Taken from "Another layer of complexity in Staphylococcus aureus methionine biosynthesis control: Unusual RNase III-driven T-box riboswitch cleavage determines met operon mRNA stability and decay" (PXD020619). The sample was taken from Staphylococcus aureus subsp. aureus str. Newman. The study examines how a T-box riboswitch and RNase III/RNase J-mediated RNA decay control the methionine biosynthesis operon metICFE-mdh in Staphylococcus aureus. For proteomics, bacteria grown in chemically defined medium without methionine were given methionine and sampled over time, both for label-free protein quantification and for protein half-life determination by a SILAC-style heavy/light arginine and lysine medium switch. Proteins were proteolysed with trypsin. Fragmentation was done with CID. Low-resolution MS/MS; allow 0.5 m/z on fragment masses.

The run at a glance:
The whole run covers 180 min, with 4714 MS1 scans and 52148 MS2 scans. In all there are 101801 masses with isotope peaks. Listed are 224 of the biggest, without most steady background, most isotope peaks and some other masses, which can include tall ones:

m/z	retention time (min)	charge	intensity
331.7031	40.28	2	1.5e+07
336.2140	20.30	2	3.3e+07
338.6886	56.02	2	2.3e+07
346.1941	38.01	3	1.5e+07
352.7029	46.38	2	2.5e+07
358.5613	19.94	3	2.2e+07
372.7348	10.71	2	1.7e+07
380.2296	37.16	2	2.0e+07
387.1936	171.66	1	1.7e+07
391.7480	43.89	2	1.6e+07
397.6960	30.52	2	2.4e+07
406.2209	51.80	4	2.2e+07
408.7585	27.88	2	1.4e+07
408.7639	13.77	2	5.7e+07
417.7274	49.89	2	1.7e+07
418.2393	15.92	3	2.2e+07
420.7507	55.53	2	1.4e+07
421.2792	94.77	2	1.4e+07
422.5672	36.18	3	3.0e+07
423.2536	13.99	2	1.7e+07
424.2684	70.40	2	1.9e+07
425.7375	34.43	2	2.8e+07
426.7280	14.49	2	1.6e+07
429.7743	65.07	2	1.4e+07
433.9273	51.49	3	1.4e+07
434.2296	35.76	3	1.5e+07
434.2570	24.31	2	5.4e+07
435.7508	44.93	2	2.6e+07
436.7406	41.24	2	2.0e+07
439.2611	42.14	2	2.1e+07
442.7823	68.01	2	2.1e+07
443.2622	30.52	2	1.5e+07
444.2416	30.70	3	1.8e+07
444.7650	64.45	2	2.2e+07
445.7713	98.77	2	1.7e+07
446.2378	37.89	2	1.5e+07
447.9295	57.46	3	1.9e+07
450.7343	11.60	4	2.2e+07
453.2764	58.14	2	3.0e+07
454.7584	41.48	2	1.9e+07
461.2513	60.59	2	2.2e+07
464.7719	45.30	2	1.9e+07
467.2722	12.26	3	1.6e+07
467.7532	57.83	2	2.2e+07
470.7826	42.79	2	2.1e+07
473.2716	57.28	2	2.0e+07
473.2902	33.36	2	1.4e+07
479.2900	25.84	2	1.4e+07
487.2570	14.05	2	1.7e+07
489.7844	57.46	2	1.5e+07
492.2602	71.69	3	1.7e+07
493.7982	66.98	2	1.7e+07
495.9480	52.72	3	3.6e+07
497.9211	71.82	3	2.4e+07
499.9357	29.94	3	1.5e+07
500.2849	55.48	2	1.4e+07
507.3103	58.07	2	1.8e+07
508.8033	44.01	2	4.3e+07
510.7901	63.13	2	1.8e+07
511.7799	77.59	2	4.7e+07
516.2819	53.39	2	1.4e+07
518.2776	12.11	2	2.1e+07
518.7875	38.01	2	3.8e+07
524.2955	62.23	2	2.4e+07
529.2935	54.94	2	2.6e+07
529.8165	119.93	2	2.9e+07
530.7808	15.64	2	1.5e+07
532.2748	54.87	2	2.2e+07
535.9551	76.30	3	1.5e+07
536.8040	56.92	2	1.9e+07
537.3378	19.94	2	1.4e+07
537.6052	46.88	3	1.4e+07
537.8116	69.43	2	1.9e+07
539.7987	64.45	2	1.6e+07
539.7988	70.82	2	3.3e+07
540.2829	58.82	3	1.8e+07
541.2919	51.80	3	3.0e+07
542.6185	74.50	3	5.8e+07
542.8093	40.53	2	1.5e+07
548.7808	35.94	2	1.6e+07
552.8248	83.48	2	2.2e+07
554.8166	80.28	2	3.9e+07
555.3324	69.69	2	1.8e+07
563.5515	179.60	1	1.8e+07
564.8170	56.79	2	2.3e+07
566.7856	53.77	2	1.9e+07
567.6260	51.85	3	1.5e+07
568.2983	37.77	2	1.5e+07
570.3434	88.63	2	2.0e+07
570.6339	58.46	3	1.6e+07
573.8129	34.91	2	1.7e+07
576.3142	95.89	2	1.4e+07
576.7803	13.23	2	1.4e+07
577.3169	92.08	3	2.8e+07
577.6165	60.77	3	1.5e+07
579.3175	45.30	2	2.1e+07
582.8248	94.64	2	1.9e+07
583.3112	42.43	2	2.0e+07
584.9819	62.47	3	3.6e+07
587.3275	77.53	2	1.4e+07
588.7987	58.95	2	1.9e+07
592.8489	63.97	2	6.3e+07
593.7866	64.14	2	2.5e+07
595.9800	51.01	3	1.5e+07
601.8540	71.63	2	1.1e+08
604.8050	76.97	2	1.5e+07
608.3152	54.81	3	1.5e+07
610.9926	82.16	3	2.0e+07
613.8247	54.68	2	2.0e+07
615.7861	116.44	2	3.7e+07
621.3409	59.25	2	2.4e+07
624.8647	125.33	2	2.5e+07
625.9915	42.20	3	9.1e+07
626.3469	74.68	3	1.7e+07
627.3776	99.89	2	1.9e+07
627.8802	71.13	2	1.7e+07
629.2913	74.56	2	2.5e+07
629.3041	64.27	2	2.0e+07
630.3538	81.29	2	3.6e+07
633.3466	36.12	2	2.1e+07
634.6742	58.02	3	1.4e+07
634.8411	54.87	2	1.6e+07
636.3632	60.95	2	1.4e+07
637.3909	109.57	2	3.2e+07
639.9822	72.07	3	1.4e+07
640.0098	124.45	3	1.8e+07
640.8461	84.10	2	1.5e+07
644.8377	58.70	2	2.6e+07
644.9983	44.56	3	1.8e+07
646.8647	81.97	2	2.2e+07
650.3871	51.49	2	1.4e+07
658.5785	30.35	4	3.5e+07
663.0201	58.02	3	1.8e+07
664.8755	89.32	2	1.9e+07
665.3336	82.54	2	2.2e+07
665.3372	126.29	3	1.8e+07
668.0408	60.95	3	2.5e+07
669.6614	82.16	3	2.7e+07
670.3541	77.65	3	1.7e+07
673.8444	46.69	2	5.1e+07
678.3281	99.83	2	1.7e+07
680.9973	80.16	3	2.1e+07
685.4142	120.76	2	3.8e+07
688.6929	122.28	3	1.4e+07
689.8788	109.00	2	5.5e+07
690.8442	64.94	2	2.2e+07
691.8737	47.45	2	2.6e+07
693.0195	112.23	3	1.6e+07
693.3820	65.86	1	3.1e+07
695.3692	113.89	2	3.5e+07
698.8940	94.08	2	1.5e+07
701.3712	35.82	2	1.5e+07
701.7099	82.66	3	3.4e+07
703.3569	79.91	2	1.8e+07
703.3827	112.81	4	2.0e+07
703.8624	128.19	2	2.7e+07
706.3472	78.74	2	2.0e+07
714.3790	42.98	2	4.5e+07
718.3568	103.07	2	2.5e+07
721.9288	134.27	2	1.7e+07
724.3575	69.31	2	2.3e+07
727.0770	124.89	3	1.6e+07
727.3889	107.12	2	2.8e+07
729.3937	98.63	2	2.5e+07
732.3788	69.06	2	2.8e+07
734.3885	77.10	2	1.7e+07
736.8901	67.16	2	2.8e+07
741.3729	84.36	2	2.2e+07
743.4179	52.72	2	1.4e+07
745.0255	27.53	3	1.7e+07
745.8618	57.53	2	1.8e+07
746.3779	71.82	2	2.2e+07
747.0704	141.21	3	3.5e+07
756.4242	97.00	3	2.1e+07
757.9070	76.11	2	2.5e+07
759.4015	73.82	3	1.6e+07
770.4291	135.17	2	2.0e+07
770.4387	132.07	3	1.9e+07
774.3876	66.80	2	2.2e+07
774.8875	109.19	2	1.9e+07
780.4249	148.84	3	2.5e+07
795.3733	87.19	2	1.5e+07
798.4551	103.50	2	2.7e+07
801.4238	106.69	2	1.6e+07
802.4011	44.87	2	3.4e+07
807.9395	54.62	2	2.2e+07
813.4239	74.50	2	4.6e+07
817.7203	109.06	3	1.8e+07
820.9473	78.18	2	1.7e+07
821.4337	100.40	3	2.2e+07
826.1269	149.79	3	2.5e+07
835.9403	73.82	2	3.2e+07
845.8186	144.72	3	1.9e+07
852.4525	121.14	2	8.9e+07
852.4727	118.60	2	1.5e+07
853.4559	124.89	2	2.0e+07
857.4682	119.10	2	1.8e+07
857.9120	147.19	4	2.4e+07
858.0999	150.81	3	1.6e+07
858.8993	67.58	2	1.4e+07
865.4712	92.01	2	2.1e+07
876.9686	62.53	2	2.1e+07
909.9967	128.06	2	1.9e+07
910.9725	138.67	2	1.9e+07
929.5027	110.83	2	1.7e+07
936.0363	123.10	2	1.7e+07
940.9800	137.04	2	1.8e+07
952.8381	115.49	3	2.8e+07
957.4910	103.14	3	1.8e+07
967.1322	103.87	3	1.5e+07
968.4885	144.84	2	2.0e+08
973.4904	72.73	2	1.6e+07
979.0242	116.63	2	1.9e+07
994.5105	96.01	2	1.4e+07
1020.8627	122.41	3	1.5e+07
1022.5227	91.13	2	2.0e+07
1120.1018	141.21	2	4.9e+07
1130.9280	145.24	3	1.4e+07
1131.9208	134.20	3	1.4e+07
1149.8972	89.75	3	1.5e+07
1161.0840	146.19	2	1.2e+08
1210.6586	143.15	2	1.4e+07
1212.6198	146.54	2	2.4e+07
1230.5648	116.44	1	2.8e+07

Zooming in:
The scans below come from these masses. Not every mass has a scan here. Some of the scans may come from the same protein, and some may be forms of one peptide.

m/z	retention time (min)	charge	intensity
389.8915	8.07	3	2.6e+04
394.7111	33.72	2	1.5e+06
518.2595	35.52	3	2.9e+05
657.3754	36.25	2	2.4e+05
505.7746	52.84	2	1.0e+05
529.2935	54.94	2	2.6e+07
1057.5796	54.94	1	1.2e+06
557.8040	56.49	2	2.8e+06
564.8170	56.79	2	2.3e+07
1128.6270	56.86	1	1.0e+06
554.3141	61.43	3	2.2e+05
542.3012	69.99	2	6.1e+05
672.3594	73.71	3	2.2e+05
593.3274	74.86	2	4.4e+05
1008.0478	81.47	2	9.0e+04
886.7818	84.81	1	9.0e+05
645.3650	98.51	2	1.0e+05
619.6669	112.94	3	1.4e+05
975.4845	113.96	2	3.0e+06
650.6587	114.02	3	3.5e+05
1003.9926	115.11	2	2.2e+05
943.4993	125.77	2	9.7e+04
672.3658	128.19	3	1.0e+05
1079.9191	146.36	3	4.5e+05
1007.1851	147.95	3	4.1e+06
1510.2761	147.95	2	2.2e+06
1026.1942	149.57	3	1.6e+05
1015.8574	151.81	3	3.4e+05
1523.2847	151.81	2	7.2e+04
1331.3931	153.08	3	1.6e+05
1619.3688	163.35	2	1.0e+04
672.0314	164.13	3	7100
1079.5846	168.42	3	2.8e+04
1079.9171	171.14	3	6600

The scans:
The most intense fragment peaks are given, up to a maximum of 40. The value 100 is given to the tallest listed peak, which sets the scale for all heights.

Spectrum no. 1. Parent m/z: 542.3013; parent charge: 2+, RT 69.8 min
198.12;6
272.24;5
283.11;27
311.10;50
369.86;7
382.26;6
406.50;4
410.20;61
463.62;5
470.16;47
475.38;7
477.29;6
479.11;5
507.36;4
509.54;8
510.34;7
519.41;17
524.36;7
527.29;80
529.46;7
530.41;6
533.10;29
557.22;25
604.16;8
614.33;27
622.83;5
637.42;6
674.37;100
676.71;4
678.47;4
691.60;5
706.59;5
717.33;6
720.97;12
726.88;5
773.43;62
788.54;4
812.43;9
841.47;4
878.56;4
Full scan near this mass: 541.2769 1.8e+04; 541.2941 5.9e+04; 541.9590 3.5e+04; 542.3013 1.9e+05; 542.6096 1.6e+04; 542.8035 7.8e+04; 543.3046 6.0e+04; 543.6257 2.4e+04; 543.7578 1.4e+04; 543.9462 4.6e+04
Shortlist:
* [Delta:H(2)C(2)]-GGGIVFGPTPR (strong)
Source protein: Large ribosomal subunit protein uL4 (rplD, A6QJ91)
Peaks accounted for:
mz,ion
198.12,b3
272.24,y2
283.11,a4
311.10,b4
382.26,a5
410.20,b5
470.16,y4
527.29,y5
533.10,p-18(2+)
557.22,b6
614.33,b7
674.37,y6
773.43,y7
812.43,b9

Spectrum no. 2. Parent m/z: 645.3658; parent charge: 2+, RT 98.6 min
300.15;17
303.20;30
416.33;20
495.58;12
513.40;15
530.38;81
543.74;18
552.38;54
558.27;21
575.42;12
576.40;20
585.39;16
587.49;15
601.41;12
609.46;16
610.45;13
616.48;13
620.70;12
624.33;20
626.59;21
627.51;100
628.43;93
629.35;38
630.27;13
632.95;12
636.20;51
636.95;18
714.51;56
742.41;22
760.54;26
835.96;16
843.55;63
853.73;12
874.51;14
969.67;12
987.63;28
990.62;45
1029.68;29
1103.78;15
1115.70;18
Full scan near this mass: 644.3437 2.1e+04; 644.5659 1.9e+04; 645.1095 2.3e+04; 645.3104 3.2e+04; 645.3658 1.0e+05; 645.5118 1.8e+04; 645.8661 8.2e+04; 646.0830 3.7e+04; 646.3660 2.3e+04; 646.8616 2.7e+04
Shortlist:
* SVLFEAINLQR (very strong)
Source protein: Large ribosomal subunit protein uL4 (rplD, A6QJ91)
Peaks accounted for:
mz,ion
300.15,b3
303.20,y2
416.33,y3
513.40,y4-17
530.38,y4
552.38,y9(2+)
558.27,b5-18
576.40,b5
636.20,p-18(2+)
714.51,y6
742.41,b7-18
760.54,b7
843.55,y7
874.51,b8
969.67,b9-18
987.63,b9
990.62,y8
1103.78,y9
1115.70,b10

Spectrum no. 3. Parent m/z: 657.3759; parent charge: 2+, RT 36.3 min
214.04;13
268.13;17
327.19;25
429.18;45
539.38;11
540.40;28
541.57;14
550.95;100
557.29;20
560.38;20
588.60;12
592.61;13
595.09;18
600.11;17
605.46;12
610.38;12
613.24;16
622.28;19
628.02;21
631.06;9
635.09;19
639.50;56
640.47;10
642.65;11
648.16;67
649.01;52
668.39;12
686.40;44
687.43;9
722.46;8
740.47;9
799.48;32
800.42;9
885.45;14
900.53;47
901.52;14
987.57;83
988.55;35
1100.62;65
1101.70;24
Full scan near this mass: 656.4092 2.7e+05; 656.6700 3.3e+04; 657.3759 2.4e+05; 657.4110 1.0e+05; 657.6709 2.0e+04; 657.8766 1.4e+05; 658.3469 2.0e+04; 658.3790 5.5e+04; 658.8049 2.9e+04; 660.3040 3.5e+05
Shortlist:
* NVLSTLEQPK[Carbamidomethyl]K (moderate)
* NVLSTLEQPKK[Carbamidomethyl] (very weak)
Positional isomers that this scan does not fully resolve.
Source protein: Large ribosomal subunit protein uL4 (rplD, A6QJ91), if the peptide is right
Peaks accounted for (first sequence):
mz,ion
214.04,b2
327.19,b3
429.18,y3
539.38,y4-18
540.40,y4-17
550.95,y9(2+)
557.29,y4
610.38,b6-18
648.16,p-18(2+)
668.39,y5-18
686.40,y5
687.43,y5 M+1
740.47,b7-17
799.48,y6
800.42,y6 M+1
885.45,b8
900.53,y7
901.52,y7 M+1
987.57,y8
988.55,y8 M+1
1100.62,y9
1101.70,y9 M+1

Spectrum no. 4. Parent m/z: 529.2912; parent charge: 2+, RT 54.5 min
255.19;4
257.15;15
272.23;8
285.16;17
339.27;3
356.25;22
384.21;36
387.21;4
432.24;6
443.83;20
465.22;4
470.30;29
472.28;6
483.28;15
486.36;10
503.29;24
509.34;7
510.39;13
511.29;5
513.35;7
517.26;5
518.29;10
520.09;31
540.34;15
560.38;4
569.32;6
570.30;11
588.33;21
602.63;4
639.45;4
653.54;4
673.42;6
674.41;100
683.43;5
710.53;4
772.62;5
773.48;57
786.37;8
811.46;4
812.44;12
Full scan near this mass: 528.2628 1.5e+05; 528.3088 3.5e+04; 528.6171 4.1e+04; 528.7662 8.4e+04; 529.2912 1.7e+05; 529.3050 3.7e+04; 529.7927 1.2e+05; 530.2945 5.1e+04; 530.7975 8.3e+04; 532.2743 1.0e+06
Relative to scan 1, the neutral mass is about 26.02 Da lighter. Recurring here: that scan's y2, y4, y6 and y7. Moved by the same mass: scan 1's b4 to 285.16, b5 to 384.21, b7 to 588.33, b9 to 786.37.
Shortlist:
* GGGIVFGPTPR (very strong)
Source protein: Large ribosomal subunit protein uL4 (rplD, A6QJ91)
Peaks accounted for:
mz,ion
257.15,a4
272.23,y2
285.16,b4
356.25,y3-17 or a5
384.21,b5
387.21,y7(2+)
443.83,y8(2+)
470.30,y4
472.28,y9(2+)
503.29,a6
509.34,y5-18
513.35,b6-18
520.09,p-18(2+)
560.38,a7
570.30,b7-18
588.33,b7
674.41,y6
773.48,y7
786.37,b9

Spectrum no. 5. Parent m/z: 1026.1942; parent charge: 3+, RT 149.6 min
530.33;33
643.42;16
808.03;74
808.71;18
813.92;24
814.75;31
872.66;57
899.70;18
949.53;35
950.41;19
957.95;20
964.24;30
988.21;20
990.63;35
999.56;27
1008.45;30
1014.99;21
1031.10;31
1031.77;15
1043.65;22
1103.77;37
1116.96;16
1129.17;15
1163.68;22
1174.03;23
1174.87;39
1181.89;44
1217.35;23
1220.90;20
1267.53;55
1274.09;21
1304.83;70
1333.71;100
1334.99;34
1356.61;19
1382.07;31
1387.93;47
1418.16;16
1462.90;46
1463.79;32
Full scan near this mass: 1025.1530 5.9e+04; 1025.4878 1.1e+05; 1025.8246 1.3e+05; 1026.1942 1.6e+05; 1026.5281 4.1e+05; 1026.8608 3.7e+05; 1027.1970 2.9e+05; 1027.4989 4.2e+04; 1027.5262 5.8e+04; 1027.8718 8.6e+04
Shortlist: unidentified

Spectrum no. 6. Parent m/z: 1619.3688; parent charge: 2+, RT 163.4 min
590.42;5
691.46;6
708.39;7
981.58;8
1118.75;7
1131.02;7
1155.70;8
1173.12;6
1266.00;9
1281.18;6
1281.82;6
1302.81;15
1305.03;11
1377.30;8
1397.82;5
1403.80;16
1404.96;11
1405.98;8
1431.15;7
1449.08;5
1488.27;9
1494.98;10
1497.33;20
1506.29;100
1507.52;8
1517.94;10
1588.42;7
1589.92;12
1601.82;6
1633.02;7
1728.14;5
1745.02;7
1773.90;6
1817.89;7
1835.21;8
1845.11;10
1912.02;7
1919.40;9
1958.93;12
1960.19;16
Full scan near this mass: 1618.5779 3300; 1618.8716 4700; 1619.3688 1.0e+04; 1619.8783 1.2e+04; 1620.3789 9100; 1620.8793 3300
Shortlist:
* NIPGVQVTTAQGLN[Deamidated]VLDITNADSLVITEAAAK (weak)
* NIPGVQVTTAQ[Deamidated]GLNVLDITNADSLVITEAAAK (very weak)
Positional isomers that this scan does not fully resolve.
Source protein: Large ribosomal subunit protein uL4 (rplD, A6QJ91), if the peptide is right
Peaks accounted for (first sequence):
mz,ion
590.42,y6
691.46,b7-17
708.39,b7
981.58,b10
1155.70,y23-18(2+)
1266.00,y25(2+)
1302.81,y13
1403.80,y14
1404.96,y14 M+1
1506.29,y30(2+)
1589.92,b16-17
1728.14,y17-17
1745.02,y17
1817.89,b18-17
1835.21,b18
1958.93,y19

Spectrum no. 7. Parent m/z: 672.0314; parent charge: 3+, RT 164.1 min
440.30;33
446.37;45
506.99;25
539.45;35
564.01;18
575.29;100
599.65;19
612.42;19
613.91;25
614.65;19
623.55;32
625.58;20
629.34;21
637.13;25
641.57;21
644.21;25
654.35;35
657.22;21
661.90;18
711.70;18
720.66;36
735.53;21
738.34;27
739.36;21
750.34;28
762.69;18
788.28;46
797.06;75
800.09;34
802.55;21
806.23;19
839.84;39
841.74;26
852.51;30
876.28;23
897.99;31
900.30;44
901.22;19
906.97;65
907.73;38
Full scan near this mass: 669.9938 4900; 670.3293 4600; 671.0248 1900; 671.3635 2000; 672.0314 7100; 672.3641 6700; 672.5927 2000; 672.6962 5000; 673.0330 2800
Shortlist:
* KVLVVTENEDVNVELSAR (very strong)
Source protein: Large ribosomal subunit protein uL4 (rplD, A6QJ91)
Peaks accounted for:
mz,ion
440.30,b4
446.37,y4
506.99,b9(2+)
539.45,b5
575.29,y5
613.91,b11(2+)
623.55,y11(2+)
661.90,b12-18(2+)
720.66,b13(2+)
738.34,y13(2+)
788.28,y7 or y14(2+)
841.74,b15(2+)

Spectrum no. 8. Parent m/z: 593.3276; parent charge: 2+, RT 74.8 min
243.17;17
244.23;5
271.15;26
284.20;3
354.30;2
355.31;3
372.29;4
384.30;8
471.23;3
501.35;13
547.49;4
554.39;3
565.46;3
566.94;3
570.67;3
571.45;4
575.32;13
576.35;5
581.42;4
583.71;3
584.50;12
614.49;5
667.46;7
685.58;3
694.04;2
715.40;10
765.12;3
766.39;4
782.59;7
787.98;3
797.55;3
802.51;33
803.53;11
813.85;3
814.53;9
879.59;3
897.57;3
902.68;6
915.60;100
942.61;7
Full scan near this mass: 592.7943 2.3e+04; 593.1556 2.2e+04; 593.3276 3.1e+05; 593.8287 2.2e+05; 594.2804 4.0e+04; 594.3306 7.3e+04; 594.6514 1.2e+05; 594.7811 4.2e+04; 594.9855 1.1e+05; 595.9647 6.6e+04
Shortlist:
* [Carbamidomethyl]-NVLSTLEQPK (moderate)
Source protein: Large ribosomal subunit protein uL4 (rplD, A6QJ91), if the peptide is right
Peaks accounted for:
mz,ion
243.17,a2
244.23,y2
271.15,b2
354.30,y3-18
355.31,y3-17
372.29,y3
384.30,b3
471.23,b4
501.35,y4
554.39,b5-18
584.50,p-18(2+)
614.49,y5
667.46,b6-18
685.58,b6
715.40,y6
797.55,b7-17
802.51,y7
803.53,y7 M+1
814.53,b7
897.57,y8-18
915.60,y8
942.61,b8

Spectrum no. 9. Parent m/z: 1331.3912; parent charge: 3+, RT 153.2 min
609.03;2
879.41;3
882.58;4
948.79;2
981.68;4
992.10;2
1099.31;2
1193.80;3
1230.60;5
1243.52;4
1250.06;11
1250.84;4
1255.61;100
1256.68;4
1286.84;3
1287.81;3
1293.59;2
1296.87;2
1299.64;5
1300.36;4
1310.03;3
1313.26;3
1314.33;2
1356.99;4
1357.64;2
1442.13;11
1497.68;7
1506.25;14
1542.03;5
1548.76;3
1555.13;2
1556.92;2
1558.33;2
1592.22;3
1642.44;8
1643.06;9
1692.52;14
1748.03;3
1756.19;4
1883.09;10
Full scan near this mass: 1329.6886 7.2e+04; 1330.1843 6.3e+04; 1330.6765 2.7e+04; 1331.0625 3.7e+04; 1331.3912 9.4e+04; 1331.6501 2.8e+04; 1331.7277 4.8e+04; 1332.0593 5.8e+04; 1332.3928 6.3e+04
Shortlist:
* NIPGVQVTTAQGLN[Deamidated]VLDITNADSLVITEAAAKKVEEVLG (weak)
* NIPGVQVTTAQGLNVLDITN[Deamidated]ADSLVITEAAAKKVEEVLG (very weak)
* NIPGVQVTTAQ[Deamidated]GLNVLDITNADSLVITEAAAKKVEEVLG (very weak)
Positional isomers that this scan does not fully resolve.
Source protein: Large ribosomal subunit protein uL4 (rplD, A6QJ91), if the peptide is right
Peaks accounted for (first sequence):
mz,ion
882.58,a9
981.68,b10
1193.80,y23(2+)
1243.52,y12
1250.06,y24(2+) or y37-18(3+)
1255.61,y37(3+)
1293.59,y38(3+)
1299.64,y25(2+)
1442.13,y28(2+)
1506.25,y29(2+)
1542.03,y30(2+)
1556.92,y15
1592.22,y31(2+)
1643.06,y32(2+)
1692.52,y33(2+)
1883.09,y37(2+)

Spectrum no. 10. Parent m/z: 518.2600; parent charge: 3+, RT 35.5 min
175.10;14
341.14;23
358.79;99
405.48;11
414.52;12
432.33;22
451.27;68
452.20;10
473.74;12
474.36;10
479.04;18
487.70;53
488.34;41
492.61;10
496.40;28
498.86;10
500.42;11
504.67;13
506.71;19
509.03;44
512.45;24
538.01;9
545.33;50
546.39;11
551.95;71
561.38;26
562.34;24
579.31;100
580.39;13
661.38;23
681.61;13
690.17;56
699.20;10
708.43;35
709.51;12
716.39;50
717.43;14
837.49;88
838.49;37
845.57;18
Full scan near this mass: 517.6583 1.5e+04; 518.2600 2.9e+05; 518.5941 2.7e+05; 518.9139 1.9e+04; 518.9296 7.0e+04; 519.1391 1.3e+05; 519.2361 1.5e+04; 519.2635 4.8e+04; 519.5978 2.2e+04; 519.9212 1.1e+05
Shortlist:
* RQFLYEHQFER (very strong)
Source protein: Uncharacterized protein (NWMN_0376, A0A0H3KAU7)
Peaks accounted for:
mz,ion
175.10,y1
358.79,y5(2+)
432.33,b3
451.27,y3
452.20,y3 M+1
487.70,b7(2+)
504.67,y7(2+)
512.45,p-18(3+)
545.33,b4
546.39,b4 M+1
551.95,b8(2+)
561.38,y8(2+) or y4-18
579.31,y4
580.39,y4 M+1
690.17,b10(2+)
699.20,y10(2+)
708.43,b5
709.51,b5 M+1
716.39,y5
717.43,y5 M+1
837.49,b6
838.49,b6 M+1
845.57,y6

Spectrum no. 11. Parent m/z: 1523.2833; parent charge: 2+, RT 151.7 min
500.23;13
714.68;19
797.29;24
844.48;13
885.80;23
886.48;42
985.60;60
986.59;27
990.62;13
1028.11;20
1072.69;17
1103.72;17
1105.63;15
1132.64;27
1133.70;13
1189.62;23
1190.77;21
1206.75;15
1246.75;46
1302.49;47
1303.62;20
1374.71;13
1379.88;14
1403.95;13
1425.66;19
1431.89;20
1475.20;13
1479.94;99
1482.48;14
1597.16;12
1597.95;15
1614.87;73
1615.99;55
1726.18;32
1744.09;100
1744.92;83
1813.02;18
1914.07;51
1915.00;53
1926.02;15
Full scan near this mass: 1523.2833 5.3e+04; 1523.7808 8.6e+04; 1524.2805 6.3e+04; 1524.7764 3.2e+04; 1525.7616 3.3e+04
Shortlist:
* [Delta:H(2)C(2)]-SGSIELSDAVFGIEPNNSVLFEAINLQR (weak)
Source protein: Large ribosomal subunit protein uL4 (rplD, A6QJ91), if the peptide is right
Peaks accounted for:
mz,ion
500.23,b5
714.68,y6
886.48,b9
985.60,b10
986.59,b10 M+1
990.62,y8
1103.72,y9
1132.64,b11
1133.70,b11 M+1
1189.62,b12
1190.77,b12 M+1
1403.95,y12
1431.89,b14
1597.95,y14-17
1614.87,y14
1615.99,y14 M+1
1744.09,y15
1744.92,y15 M+1
1914.07,y17
1915.00,y17 M+1
1926.02,b19-17

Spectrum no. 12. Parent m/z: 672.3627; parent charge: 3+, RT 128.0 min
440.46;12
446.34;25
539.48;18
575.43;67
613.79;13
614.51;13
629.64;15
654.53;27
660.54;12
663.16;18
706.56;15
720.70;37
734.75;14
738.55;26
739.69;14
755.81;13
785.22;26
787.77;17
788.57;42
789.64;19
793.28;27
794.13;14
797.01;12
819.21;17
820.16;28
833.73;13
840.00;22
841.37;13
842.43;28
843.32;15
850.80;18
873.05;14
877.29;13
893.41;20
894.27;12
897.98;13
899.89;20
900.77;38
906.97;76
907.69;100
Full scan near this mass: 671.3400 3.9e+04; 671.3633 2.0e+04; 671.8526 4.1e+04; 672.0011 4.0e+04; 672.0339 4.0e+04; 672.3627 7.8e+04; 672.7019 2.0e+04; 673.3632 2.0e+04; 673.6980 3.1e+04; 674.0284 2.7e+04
Shortlist:
* KVLVVTENEDVNVELSAR via the M+1 peak (very weak)
* KVLVVTEN[Deamidated]EDVNVELSAR (very weak)
* KVLVVTENEDVN[Deamidated]VELSAR (very weak)
Source protein: Large ribosomal subunit protein uL4 (rplD, A6QJ91), if the peptide is right
Peaks accounted for (first sequence):
mz,ion
440.46,b4
446.34,y4
539.48,b5
575.43,y5
720.70,b13(2+)
738.55,y13(2+)
785.22,b14(2+)
788.57,y7
789.64,y7 M+1

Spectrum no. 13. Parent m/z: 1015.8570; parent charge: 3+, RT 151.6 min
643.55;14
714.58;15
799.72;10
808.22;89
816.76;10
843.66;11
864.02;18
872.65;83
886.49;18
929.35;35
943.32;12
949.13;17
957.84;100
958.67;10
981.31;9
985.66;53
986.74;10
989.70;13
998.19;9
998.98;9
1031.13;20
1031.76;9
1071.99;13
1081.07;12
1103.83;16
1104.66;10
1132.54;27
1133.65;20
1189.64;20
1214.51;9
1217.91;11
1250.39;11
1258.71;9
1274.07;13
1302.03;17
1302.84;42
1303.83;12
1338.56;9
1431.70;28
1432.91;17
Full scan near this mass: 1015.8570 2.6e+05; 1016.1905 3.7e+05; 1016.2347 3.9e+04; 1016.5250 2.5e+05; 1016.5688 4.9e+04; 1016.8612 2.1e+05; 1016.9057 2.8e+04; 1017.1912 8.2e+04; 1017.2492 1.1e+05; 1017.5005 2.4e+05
Shortlist:
* [Delta:H(2)C(2)]-SGSIELSDAVFGIEPNNSVLFEAINLQR (very weak)
Source protein: Large ribosomal subunit protein uL4 (rplD, A6QJ91), if the peptide is right
Peaks accounted for:
mz,ion
643.55,y5
714.58,y6
808.22,y14(2+)
843.66,y7
872.65,y15(2+)
886.49,b9
929.35,y16(2+)
957.84,y17(2+)
985.66,b10
986.74,b10 M+1
1031.13,y18(2+)
1081.07,y19(2+)
1103.83,y9
1104.66,y9 M+1
1132.54,b11
1133.65,b11 M+1
1189.64,b12
1258.71,b24(2+)
1274.07,y23(2+)
1302.84,b13
1303.83,b13 M+1
1338.56,y24(2+)
1431.70,b14

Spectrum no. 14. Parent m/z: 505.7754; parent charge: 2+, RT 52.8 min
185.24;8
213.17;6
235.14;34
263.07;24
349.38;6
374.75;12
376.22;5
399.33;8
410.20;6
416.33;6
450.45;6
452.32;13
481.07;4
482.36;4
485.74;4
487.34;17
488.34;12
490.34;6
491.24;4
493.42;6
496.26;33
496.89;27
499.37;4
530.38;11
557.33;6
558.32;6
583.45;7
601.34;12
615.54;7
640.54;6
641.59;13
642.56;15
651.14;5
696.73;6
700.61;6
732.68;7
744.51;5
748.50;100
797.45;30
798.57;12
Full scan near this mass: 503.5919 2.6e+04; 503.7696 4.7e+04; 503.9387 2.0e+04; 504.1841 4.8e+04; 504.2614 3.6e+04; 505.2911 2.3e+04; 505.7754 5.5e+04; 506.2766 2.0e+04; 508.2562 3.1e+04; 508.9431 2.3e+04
Shortlist:
* YVFANGIAR (very strong)
Source protein: Uncharacterized protein (NWMN_0376, A0A0H3KAU7)
Peaks accounted for:
mz,ion
235.14,a2
263.07,b2
374.75,y7(2+)
399.33,y4-17
410.20,b3
416.33,y4
496.89,p-18(2+)
530.38,y5
601.34,y6
748.50,y7

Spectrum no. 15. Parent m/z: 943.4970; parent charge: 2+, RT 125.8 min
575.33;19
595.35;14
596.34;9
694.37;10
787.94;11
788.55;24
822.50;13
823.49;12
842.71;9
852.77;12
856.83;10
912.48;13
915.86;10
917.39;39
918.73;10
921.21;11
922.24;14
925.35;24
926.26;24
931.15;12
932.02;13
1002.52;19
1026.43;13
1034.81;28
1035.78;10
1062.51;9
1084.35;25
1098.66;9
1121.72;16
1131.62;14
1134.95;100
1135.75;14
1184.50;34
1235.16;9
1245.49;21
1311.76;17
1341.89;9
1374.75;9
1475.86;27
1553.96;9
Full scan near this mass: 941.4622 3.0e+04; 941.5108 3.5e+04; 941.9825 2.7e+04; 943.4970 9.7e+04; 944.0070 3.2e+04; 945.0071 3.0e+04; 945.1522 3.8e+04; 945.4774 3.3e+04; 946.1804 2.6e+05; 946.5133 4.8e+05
Shortlist:
* VLVVTENEDVNVELSAR (very strong)
Source protein: Large ribosomal subunit protein uL4 (rplD, A6QJ91)
Peaks accounted for:
mz,ion
575.33,y5
787.94,y14(2+)
788.55,y7
1002.52,y9
1098.66,b10
1131.62,y10
1311.76,b12
1374.75,y12
1475.86,y13
1553.96,b14

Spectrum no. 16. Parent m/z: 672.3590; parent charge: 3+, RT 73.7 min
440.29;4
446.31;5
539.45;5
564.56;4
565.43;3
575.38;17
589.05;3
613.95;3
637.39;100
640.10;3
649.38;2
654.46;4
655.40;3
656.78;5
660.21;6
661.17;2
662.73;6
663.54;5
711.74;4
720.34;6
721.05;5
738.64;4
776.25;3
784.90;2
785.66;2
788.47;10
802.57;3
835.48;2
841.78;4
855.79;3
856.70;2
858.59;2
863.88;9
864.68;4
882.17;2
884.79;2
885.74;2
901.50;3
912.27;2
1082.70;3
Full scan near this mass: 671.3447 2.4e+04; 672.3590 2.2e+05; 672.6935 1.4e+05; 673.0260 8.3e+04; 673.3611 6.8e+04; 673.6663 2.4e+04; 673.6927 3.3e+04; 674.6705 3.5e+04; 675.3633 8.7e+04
Compared with scan 7, the neutral mass is about 0.98 Da heavier. Recurring here: scan 7's b4, b5, b13(2+), y4 and y5.
Shortlist:
* KVLVVTEN[Deamidated]EDVNVELSAR (moderate)
* KVLVVTENEDVN[Deamidated]VELSAR (very weak)
Positional isomers that this scan does not fully resolve.
Source protein: Large ribosomal subunit protein uL4 (rplD, A6QJ91)
Peaks accounted for (first sequence):
mz,ion
440.29,b4
446.31,y4
539.45,b5
575.38,y5
721.05,b13(2+)
788.47,y7

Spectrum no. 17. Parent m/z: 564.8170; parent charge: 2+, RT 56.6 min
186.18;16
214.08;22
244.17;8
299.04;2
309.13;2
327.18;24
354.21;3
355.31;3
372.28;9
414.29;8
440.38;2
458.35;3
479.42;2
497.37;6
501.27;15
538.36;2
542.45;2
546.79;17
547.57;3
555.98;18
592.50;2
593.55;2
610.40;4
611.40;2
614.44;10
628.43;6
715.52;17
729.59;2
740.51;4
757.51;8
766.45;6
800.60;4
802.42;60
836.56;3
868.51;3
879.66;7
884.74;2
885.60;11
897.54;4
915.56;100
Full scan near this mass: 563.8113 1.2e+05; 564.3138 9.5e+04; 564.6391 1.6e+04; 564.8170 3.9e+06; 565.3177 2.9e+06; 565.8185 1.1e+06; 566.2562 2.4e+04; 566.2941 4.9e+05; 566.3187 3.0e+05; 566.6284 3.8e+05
Shortlist:
* NVLSTLEQPK (very strong)
Source protein: Large ribosomal subunit protein uL4 (rplD, A6QJ91)
Peaks accounted for:
mz,ion
186.18,a2
214.08,b2
244.17,y2
309.13,b3-18
327.18,b3
354.21,y3-18
355.31,y3-17
372.28,y3
414.29,b4
458.35,y8(2+)
497.37,b5-18
501.27,y4
555.98,p-18(2+)
610.40,b6-18
614.44,y5
628.43,b6
715.52,y6
740.51,b7-17
757.51,b7
802.42,y7
868.51,b8-17
885.60,b8
897.54,y8-18
915.56,y8

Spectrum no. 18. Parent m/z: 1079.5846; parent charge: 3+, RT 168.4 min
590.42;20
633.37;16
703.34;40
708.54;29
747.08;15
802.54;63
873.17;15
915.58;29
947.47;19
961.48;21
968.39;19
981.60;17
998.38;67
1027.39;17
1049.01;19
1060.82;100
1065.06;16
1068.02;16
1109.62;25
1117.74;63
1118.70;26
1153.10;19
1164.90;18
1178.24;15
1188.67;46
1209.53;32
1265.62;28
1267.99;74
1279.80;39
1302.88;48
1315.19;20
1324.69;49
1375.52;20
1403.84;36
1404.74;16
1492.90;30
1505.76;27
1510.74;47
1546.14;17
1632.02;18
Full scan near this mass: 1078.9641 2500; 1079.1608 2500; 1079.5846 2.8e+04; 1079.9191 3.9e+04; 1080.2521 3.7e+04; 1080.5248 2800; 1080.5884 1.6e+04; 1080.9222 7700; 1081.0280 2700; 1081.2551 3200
Shortlist:
* NIPGVQVTTAQGLNVLDITNADSLVITEAAAK (very strong)
Source protein: Large ribosomal subunit protein uL4 (rplD, A6QJ91)
Peaks accounted for:
mz,ion
590.42,y6
703.34,y7
708.54,b7
747.08,b15(2+)
802.54,y8
873.17,y17(2+)
915.58,y9
968.39,b19(2+)
981.60,b10
1027.39,y20-18(2+)
1060.82,b21(2+)
1065.06,y21(2+)
1109.62,b11
1117.74,y11
1118.70,y11 M+1
1188.67,y12
1265.62,y25(2+)
1267.99,b25(2+)
1279.80,b13
1302.88,y13
1315.19,y26(2+) or b26-18(2+)
1324.69,b26(2+)
1403.84,y14
1404.74,y14 M+1
1492.90,b15
1505.76,y30(2+)
1510.74,b30(2+)
1546.14,b31(2+)
1632.02,y16

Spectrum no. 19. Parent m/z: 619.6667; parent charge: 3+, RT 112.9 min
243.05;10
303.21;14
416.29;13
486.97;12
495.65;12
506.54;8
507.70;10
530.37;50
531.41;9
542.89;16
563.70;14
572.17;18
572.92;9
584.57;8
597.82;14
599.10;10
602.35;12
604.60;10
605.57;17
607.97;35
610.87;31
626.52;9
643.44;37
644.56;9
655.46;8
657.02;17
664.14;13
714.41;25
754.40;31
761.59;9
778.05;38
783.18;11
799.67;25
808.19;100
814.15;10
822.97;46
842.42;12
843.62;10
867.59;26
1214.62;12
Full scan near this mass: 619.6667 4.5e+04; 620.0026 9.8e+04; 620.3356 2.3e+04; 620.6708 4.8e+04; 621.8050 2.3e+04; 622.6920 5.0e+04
Against scan 2, this peptide measures about 567.26 Da heavier. Shared peaks include that scan's y2, y3, y4 and y6. Shifted by that mass: scan 2's b3 to 867.59 (b8 here).
Shortlist:
* IEPNNSVLFEAINLQR (very strong)
Source protein: Large ribosomal subunit protein uL4 (rplD, A6QJ91)
Peaks accounted for:
mz,ion
243.05,b2
303.21,y2
416.29,y3
486.97,y8-18(2+)
495.65,y8(2+)
507.70,b9(2+)
530.37,y4
531.41,y4 M+1
572.17,b10(2+)
607.97,b11(2+)
643.44,y5
644.56,y5 M+1
655.46,b6 or b12-18(2+)
714.41,y6
754.40,b7
778.05,b14(2+)
808.19,y14(2+)
842.42,b15(2+)
867.59,b8
1214.62,b11

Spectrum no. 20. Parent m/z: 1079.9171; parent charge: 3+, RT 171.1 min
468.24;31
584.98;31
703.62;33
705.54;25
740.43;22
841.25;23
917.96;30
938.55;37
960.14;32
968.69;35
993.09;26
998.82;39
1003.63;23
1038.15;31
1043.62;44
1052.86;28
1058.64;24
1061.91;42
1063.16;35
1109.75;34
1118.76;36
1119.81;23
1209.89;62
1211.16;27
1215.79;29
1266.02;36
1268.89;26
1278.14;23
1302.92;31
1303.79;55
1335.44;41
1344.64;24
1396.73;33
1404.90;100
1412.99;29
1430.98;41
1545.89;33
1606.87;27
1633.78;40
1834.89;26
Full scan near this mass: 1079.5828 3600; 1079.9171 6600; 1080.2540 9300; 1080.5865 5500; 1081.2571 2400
Shortlist:
* NIPGVQVTTAQGLN[Deamidated]VLDITNADSLVITEAAAK (very weak)
* NIPGVQVTTAQGLNVLDITN[Deamidated]ADSLVITEAAAK (very weak)
Positional isomers that this scan does not fully resolve.
Source protein: Large ribosomal subunit protein uL4 (rplD, A6QJ91), if the peptide is right
Peaks accounted for (first sequence):
mz,ion
703.62,y7
917.96,b18(2+)
968.69,b19(2+)
1109.75,b11
1118.76,b22(2+)
1209.89,b24-18(2+)
1266.02,y25(2+)
1302.92,y13
1430.98,b28-18(2+)
1606.87,b16
1834.89,b18

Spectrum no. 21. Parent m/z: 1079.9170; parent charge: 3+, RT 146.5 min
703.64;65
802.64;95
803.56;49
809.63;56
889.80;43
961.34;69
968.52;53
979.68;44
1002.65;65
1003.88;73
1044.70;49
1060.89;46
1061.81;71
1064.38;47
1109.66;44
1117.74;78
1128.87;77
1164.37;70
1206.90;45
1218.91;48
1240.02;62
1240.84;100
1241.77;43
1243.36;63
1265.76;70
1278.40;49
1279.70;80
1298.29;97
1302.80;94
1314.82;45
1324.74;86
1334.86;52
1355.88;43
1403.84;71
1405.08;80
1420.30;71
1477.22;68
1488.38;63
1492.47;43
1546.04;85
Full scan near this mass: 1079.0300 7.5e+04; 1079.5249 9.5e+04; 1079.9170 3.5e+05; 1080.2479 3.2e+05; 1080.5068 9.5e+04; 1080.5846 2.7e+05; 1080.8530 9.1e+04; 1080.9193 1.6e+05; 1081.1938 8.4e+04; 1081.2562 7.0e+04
Shortlist:
* NIPGVQVTTAQGLNVLDITNADSLVITEAAAK via the M+1 peak (very weak)
* NIPGVQVTTAQGLN[Deamidated]VLDITNADSLVITEAAAK (very weak)
* N[Deamidated]IPGVQVTTAQGLNVLDITNADSLVITEAAAK (very weak)
* NIPGVQVTTAQ[Deamidated]GLNVLDITNADSLVITEAAAK (very weak)
Source protein: Large ribosomal subunit protein uL4 (rplD, A6QJ91), if the peptide is right
Peaks accounted for (first sequence):
mz,ion
703.64,y7
802.64,y8
809.63,b8
968.52,b19(2+)
979.68,y19(2+)
1002.65,y10
1060.89,b21(2+)
1109.66,b11
1117.74,y11
1128.87,y22(2+)
1164.37,y23(2+)
1279.70,b13
1302.80,y13
1314.82,y26(2+)
1403.84,y14
1546.04,b31(2+)

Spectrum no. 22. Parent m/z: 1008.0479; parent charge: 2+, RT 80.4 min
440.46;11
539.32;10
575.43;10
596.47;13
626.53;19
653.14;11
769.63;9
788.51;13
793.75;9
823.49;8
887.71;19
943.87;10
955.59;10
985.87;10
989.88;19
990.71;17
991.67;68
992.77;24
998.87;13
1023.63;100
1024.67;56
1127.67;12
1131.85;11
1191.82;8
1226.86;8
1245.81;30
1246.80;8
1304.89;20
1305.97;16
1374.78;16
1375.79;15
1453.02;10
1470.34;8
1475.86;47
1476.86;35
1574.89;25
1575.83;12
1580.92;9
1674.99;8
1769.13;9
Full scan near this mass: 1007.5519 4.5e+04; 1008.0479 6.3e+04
Shortlist:
* KVLVVTENEDVNVELSAR via the M+1 peak (very strong)
Source protein: Large ribosomal subunit protein uL4 (rplD, A6QJ91)
Peaks accounted for:
mz,ion
440.46,b4
575.43,y5
769.63,b7
788.51,y7
887.71,y8
943.87,y17(2+)
998.87,p-18(2+)
1127.67,b10
1131.85,y10
1226.86,b11
1245.81,y11
1246.80,y11 M+1
1374.78,y12
1375.79,y12 M+1
1475.86,y13
1476.86,y13 M+1
1574.89,y14
1575.83,y14 M+1
1769.13,b16

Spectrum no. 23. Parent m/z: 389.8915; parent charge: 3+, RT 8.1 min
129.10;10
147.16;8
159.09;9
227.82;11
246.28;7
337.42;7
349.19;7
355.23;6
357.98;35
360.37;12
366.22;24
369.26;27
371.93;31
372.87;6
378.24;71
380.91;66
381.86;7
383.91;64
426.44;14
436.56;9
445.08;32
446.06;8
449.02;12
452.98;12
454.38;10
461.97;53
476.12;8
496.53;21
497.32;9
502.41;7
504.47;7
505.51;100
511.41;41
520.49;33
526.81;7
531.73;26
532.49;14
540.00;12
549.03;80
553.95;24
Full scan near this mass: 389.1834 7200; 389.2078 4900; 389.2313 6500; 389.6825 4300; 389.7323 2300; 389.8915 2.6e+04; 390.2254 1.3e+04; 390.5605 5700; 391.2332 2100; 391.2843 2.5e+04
Shortlist:
* ASLRQGTHAVK (very strong)
Source protein: Large ribosomal subunit protein uL4 (rplD, A6QJ91)
Peaks accounted for:
mz,ion
129.10,y1-18
147.16,y1
159.09,b2
227.82,y4(2+)
246.28,y2
337.42,y9(3+)
357.98,b7(2+)
383.91,p-18(3+)
426.44,b8(2+)
449.02,y8(2+)
452.98,b9-18(2+)
454.38,y4
461.97,b9(2+)
502.41,b10-18(2+)
505.51,y9(2+)
511.41,b10(2+)
549.03,y10(2+)

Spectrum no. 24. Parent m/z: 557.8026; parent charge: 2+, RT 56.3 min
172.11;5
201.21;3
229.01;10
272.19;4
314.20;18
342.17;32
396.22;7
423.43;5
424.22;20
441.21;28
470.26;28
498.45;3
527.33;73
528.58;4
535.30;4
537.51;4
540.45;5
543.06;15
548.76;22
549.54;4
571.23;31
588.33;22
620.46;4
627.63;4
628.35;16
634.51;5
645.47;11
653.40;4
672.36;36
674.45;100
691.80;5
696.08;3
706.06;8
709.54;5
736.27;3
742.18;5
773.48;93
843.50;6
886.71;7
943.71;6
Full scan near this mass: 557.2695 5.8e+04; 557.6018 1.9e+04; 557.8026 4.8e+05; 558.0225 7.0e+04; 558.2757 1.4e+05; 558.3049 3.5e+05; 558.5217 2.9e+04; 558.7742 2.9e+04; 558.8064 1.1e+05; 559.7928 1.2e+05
Relative to scan 4, the neutral mass is about 57.02 Da heavier. Shared peaks include that scan's y2, y4, y6 and y7. Moved by the same mass: that scan's b4 to 342.17, b5 to 441.21, b7 to 645.47, b9 to 843.50.
Shortlist:
* [Carbamidomethyl]-GGGIVFGPTPR (weak)
Source protein: Large ribosomal subunit protein uL4 (rplD, A6QJ91), if the peptide is right
Peaks accounted for:
mz,ion
172.11,b2
201.21,a3
229.01,b3
272.19,y2
314.20,a4
342.17,b4
423.43,b5-18
424.22,b5-17
441.21,b5
470.26,y4
527.33,y5
548.76,p-18(2+)
588.33,b6
628.35,b7-17
645.47,b7
674.45,y6
773.48,y7
843.50,b9
943.71,y9

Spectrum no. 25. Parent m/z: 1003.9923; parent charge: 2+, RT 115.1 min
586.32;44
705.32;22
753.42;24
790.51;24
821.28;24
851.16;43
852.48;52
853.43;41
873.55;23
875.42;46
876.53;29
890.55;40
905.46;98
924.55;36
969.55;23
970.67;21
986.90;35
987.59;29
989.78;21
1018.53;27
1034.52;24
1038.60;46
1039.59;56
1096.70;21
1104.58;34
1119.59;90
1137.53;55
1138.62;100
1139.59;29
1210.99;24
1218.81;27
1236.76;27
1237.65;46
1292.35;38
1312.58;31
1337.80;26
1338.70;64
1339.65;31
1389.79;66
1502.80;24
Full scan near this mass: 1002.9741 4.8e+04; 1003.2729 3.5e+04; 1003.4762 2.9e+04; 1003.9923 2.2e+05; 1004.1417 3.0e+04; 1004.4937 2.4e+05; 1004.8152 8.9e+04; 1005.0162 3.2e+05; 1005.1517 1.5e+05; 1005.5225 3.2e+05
Shortlist:
* [Carbamidomethyl]-AQENGLTVVDAFNFEAPK (very weak)
* AQE[Carbamidomethyl]NGLTVVDAFNFEAPK (very weak)
Positional isomers that this scan does not fully resolve.
Source protein: Large ribosomal subunit protein uL4 (rplD, A6QJ91), if the peptide is right
Peaks accounted for (first sequence):
mz,ion
705.32,y6
753.42,b7-18
852.48,y7
969.55,b9
1038.60,y9
1137.53,y10
1218.81,y11-18
1236.76,y11
1337.80,y12

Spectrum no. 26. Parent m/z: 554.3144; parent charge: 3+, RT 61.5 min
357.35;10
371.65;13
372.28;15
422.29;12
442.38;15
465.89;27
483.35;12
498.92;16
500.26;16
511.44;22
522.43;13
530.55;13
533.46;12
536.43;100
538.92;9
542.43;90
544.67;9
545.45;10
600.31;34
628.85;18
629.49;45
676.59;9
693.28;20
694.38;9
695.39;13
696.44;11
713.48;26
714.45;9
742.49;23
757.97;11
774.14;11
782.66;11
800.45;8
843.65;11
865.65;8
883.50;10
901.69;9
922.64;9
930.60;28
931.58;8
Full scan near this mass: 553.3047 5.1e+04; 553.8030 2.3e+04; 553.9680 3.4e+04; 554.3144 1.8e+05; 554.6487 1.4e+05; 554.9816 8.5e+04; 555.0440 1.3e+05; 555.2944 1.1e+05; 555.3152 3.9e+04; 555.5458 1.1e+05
Shortlist:
* EFKNVLSTLEQPKK (very strong)
Source protein: Large ribosomal subunit protein uL4 (rplD, A6QJ91)
Peaks accounted for:
mz,ion
372.28,y3
422.29,y7(2+)
465.89,y8(2+)
483.35,y4-17
500.26,y4
522.43,y9(2+)
600.31,b5-18
628.85,y11(2+)
629.49,y5
693.28,y12(2+)
713.48,b6-18
714.45,b6-18 M+1
742.49,y6
843.65,y7
930.60,y8
931.58,y8 M+1

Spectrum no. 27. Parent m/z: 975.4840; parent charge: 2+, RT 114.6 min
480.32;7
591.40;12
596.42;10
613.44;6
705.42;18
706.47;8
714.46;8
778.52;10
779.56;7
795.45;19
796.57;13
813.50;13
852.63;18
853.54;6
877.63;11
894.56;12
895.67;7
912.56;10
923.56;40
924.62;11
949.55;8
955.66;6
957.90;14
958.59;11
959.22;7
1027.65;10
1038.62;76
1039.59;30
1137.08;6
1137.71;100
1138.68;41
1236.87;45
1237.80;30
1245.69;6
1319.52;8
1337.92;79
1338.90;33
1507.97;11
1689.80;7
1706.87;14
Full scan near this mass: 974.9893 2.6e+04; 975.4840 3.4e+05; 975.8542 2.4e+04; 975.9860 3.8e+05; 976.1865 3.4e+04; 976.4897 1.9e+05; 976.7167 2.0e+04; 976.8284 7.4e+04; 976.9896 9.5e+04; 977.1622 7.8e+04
Shortlist:
* AQENGLTVVDAFNFEAPK (very strong)
Source protein: Large ribosomal subunit protein uL4 (rplD, A6QJ91)
Peaks accounted for:
mz,ion
591.40,y5
596.42,b6-17
613.44,b6
705.42,y6
706.47,y6 M+1
714.46,b7
795.45,b8-18
813.50,b8
852.63,y7
853.54,y7 M+1
894.56,b9-18
912.56,b9
923.56,y8
924.62,y8 M+1
1027.65,b10
1038.62,y9
1039.59,y9 M+1
1137.71,y10
1138.68,y10 M+1
1236.87,y11
1237.80,y11 M+1
1245.69,b12
1337.92,y12
1338.90,y12 M+1
1507.97,y14
1689.80,b16-17
1706.87,b16

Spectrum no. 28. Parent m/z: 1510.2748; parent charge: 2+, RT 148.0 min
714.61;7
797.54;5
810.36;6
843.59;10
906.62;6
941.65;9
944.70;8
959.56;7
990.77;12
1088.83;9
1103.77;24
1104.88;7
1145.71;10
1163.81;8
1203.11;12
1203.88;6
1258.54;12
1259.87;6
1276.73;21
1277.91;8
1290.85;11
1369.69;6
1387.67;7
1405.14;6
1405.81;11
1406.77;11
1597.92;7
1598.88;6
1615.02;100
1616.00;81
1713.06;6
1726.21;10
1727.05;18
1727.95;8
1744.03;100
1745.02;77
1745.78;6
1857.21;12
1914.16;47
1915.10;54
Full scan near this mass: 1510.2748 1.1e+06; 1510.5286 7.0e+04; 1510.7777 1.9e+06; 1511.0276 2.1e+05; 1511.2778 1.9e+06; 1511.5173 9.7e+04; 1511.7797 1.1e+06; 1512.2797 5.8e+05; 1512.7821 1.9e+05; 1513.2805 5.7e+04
Compared with scan 2, this peptide measures about 1729.82 Da heavier. Shared peaks include scan 2's y6, y7, y8 and y9.
Shortlist:
* SGSIELSDAVFGIEPNNSVLFEAINLQR (strong)
Source protein: Large ribosomal subunit protein uL4 (rplD, A6QJ91)
Peaks accounted for:
mz,ion
714.61,y6
843.59,y7
941.65,b10-18
959.56,b10
990.77,y8
1103.77,y9
1104.88,y9 M+1
1145.71,b12-18
1163.81,b12
1276.73,b13
1277.91,b13 M+1
1387.67,b14-18
1405.81,b14
1406.77,b14 M+1
1597.92,y14-17
1615.02,y14
1616.00,y14 M+1
1713.06,b17-18
1727.05,y15-17
1727.95,y15-17 M+1
1744.03,y15
1745.02,y15 M+1
1857.21,y16
1914.16,y17
1915.10,y17 M+1

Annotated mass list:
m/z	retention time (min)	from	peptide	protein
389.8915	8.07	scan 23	ASLRQGTHAVK	rplD
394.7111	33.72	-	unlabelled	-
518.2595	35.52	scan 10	RQFLYEHQFER	Uncharacterized protein (A0A0H3KAU7)
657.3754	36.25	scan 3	NVLSTLEQPK[Carbamidomethyl]K (uncertain)	rplD, if the peptide is right
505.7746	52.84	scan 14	YVFANGIAR	Uncharacterized protein (A0A0H3KAU7)
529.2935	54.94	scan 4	GGGIVFGPTPR	rplD
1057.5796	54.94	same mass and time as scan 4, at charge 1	GGGIVFGPTPR	rplD
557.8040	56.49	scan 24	[Carbamidomethyl]-GGGIVFGPTPR (uncertain)	rplD, if the peptide is right
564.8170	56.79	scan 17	NVLSTLEQPK	rplD
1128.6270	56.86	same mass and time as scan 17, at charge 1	NVLSTLEQPK	rplD
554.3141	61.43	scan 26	EFKNVLSTLEQPKK	rplD
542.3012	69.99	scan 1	[Delta:H(2)C(2)]-GGGIVFGPTPR	rplD
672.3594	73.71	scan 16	KVLVVTEN[Deamidated]EDVNVELSAR (site uncertain)	rplD
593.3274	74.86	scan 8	[Carbamidomethyl]-NVLSTLEQPK (uncertain)	rplD, if the peptide is right
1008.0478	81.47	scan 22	KVLVVTENEDVNVELSAR via the M+1 peak	rplD
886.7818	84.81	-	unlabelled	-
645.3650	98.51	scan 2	SVLFEAINLQR	rplD
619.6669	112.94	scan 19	IEPNNSVLFEAINLQR	rplD
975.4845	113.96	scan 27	AQENGLTVVDAFNFEAPK	rplD
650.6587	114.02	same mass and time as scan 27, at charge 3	AQENGLTVVDAFNFEAPK	rplD
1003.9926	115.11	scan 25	[Carbamidomethyl]-AQENGLTVVDAFNFEAPK (only a guess)	rplD, if the peptide is right
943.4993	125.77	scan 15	VLVVTENEDVNVELSAR	rplD
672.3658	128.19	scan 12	KVLVVTENEDVNVELSAR via the M+1 peak (only a guess)	rplD, if the peptide is right
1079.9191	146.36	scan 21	NIPGVQVTTAQGLNVLDITNADSLVITEAAAK via the M+1 peak (only a guess)	rplD, if the peptide is right
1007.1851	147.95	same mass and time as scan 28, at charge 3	SGSIELSDAVFGIEPNNSVLFEAINLQR	rplD
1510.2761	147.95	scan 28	SGSIELSDAVFGIEPNNSVLFEAINLQR	rplD
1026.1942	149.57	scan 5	unlabelled	-
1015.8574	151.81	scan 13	[Delta:H(2)C(2)]-SGSIELSDAVFGIEPNNSVLFEAINLQR (only a guess)	rplD, if the peptide is right
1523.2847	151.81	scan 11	[Delta:H(2)C(2)]-SGSIELSDAVFGIEPNNSVLFEAINLQR (only a guess)	rplD, if the peptide is right
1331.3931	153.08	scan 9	NIPGVQVTTAQGLN[Deamidated]VLDITNADSLVITEAAAKKVEEVLG (only a guess)	rplD, if the peptide is right
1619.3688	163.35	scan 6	NIPGVQVTTAQGLN[Deamidated]VLDITNADSLVITEAAAK (uncertain)	rplD, if the peptide is right
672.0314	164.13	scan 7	KVLVVTENEDVNVELSAR	rplD
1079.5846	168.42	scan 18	NIPGVQVTTAQGLNVLDITNADSLVITEAAAK	rplD
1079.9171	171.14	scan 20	NIPGVQVTTAQGLN[Deamidated]VLDITNADSLVITEAAAK (only a guess)	rplD, if the peptide is right

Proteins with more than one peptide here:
- Scans 1, 2, 4, 7, 15, 16, 17, 18, 19, 22, 23, 26, 27 and 28: 11 peptides of Large ribosomal subunit protein uL4 (rplD, A6QJ91). These scans cover residues 14-52, 85-95, 118-135 and 138-200 of its 207 residues. Scans 3, 6, 8, 9, 11, 12, 13, 20, 21, 24 and 25 may belong here too.
- Scans 10 and 14: 2 peptides of Uncharacterized protein (NWMN_0376, A0A0H3KAU7). These scans cover residues 141-151 and 196-204 of its 220 residues.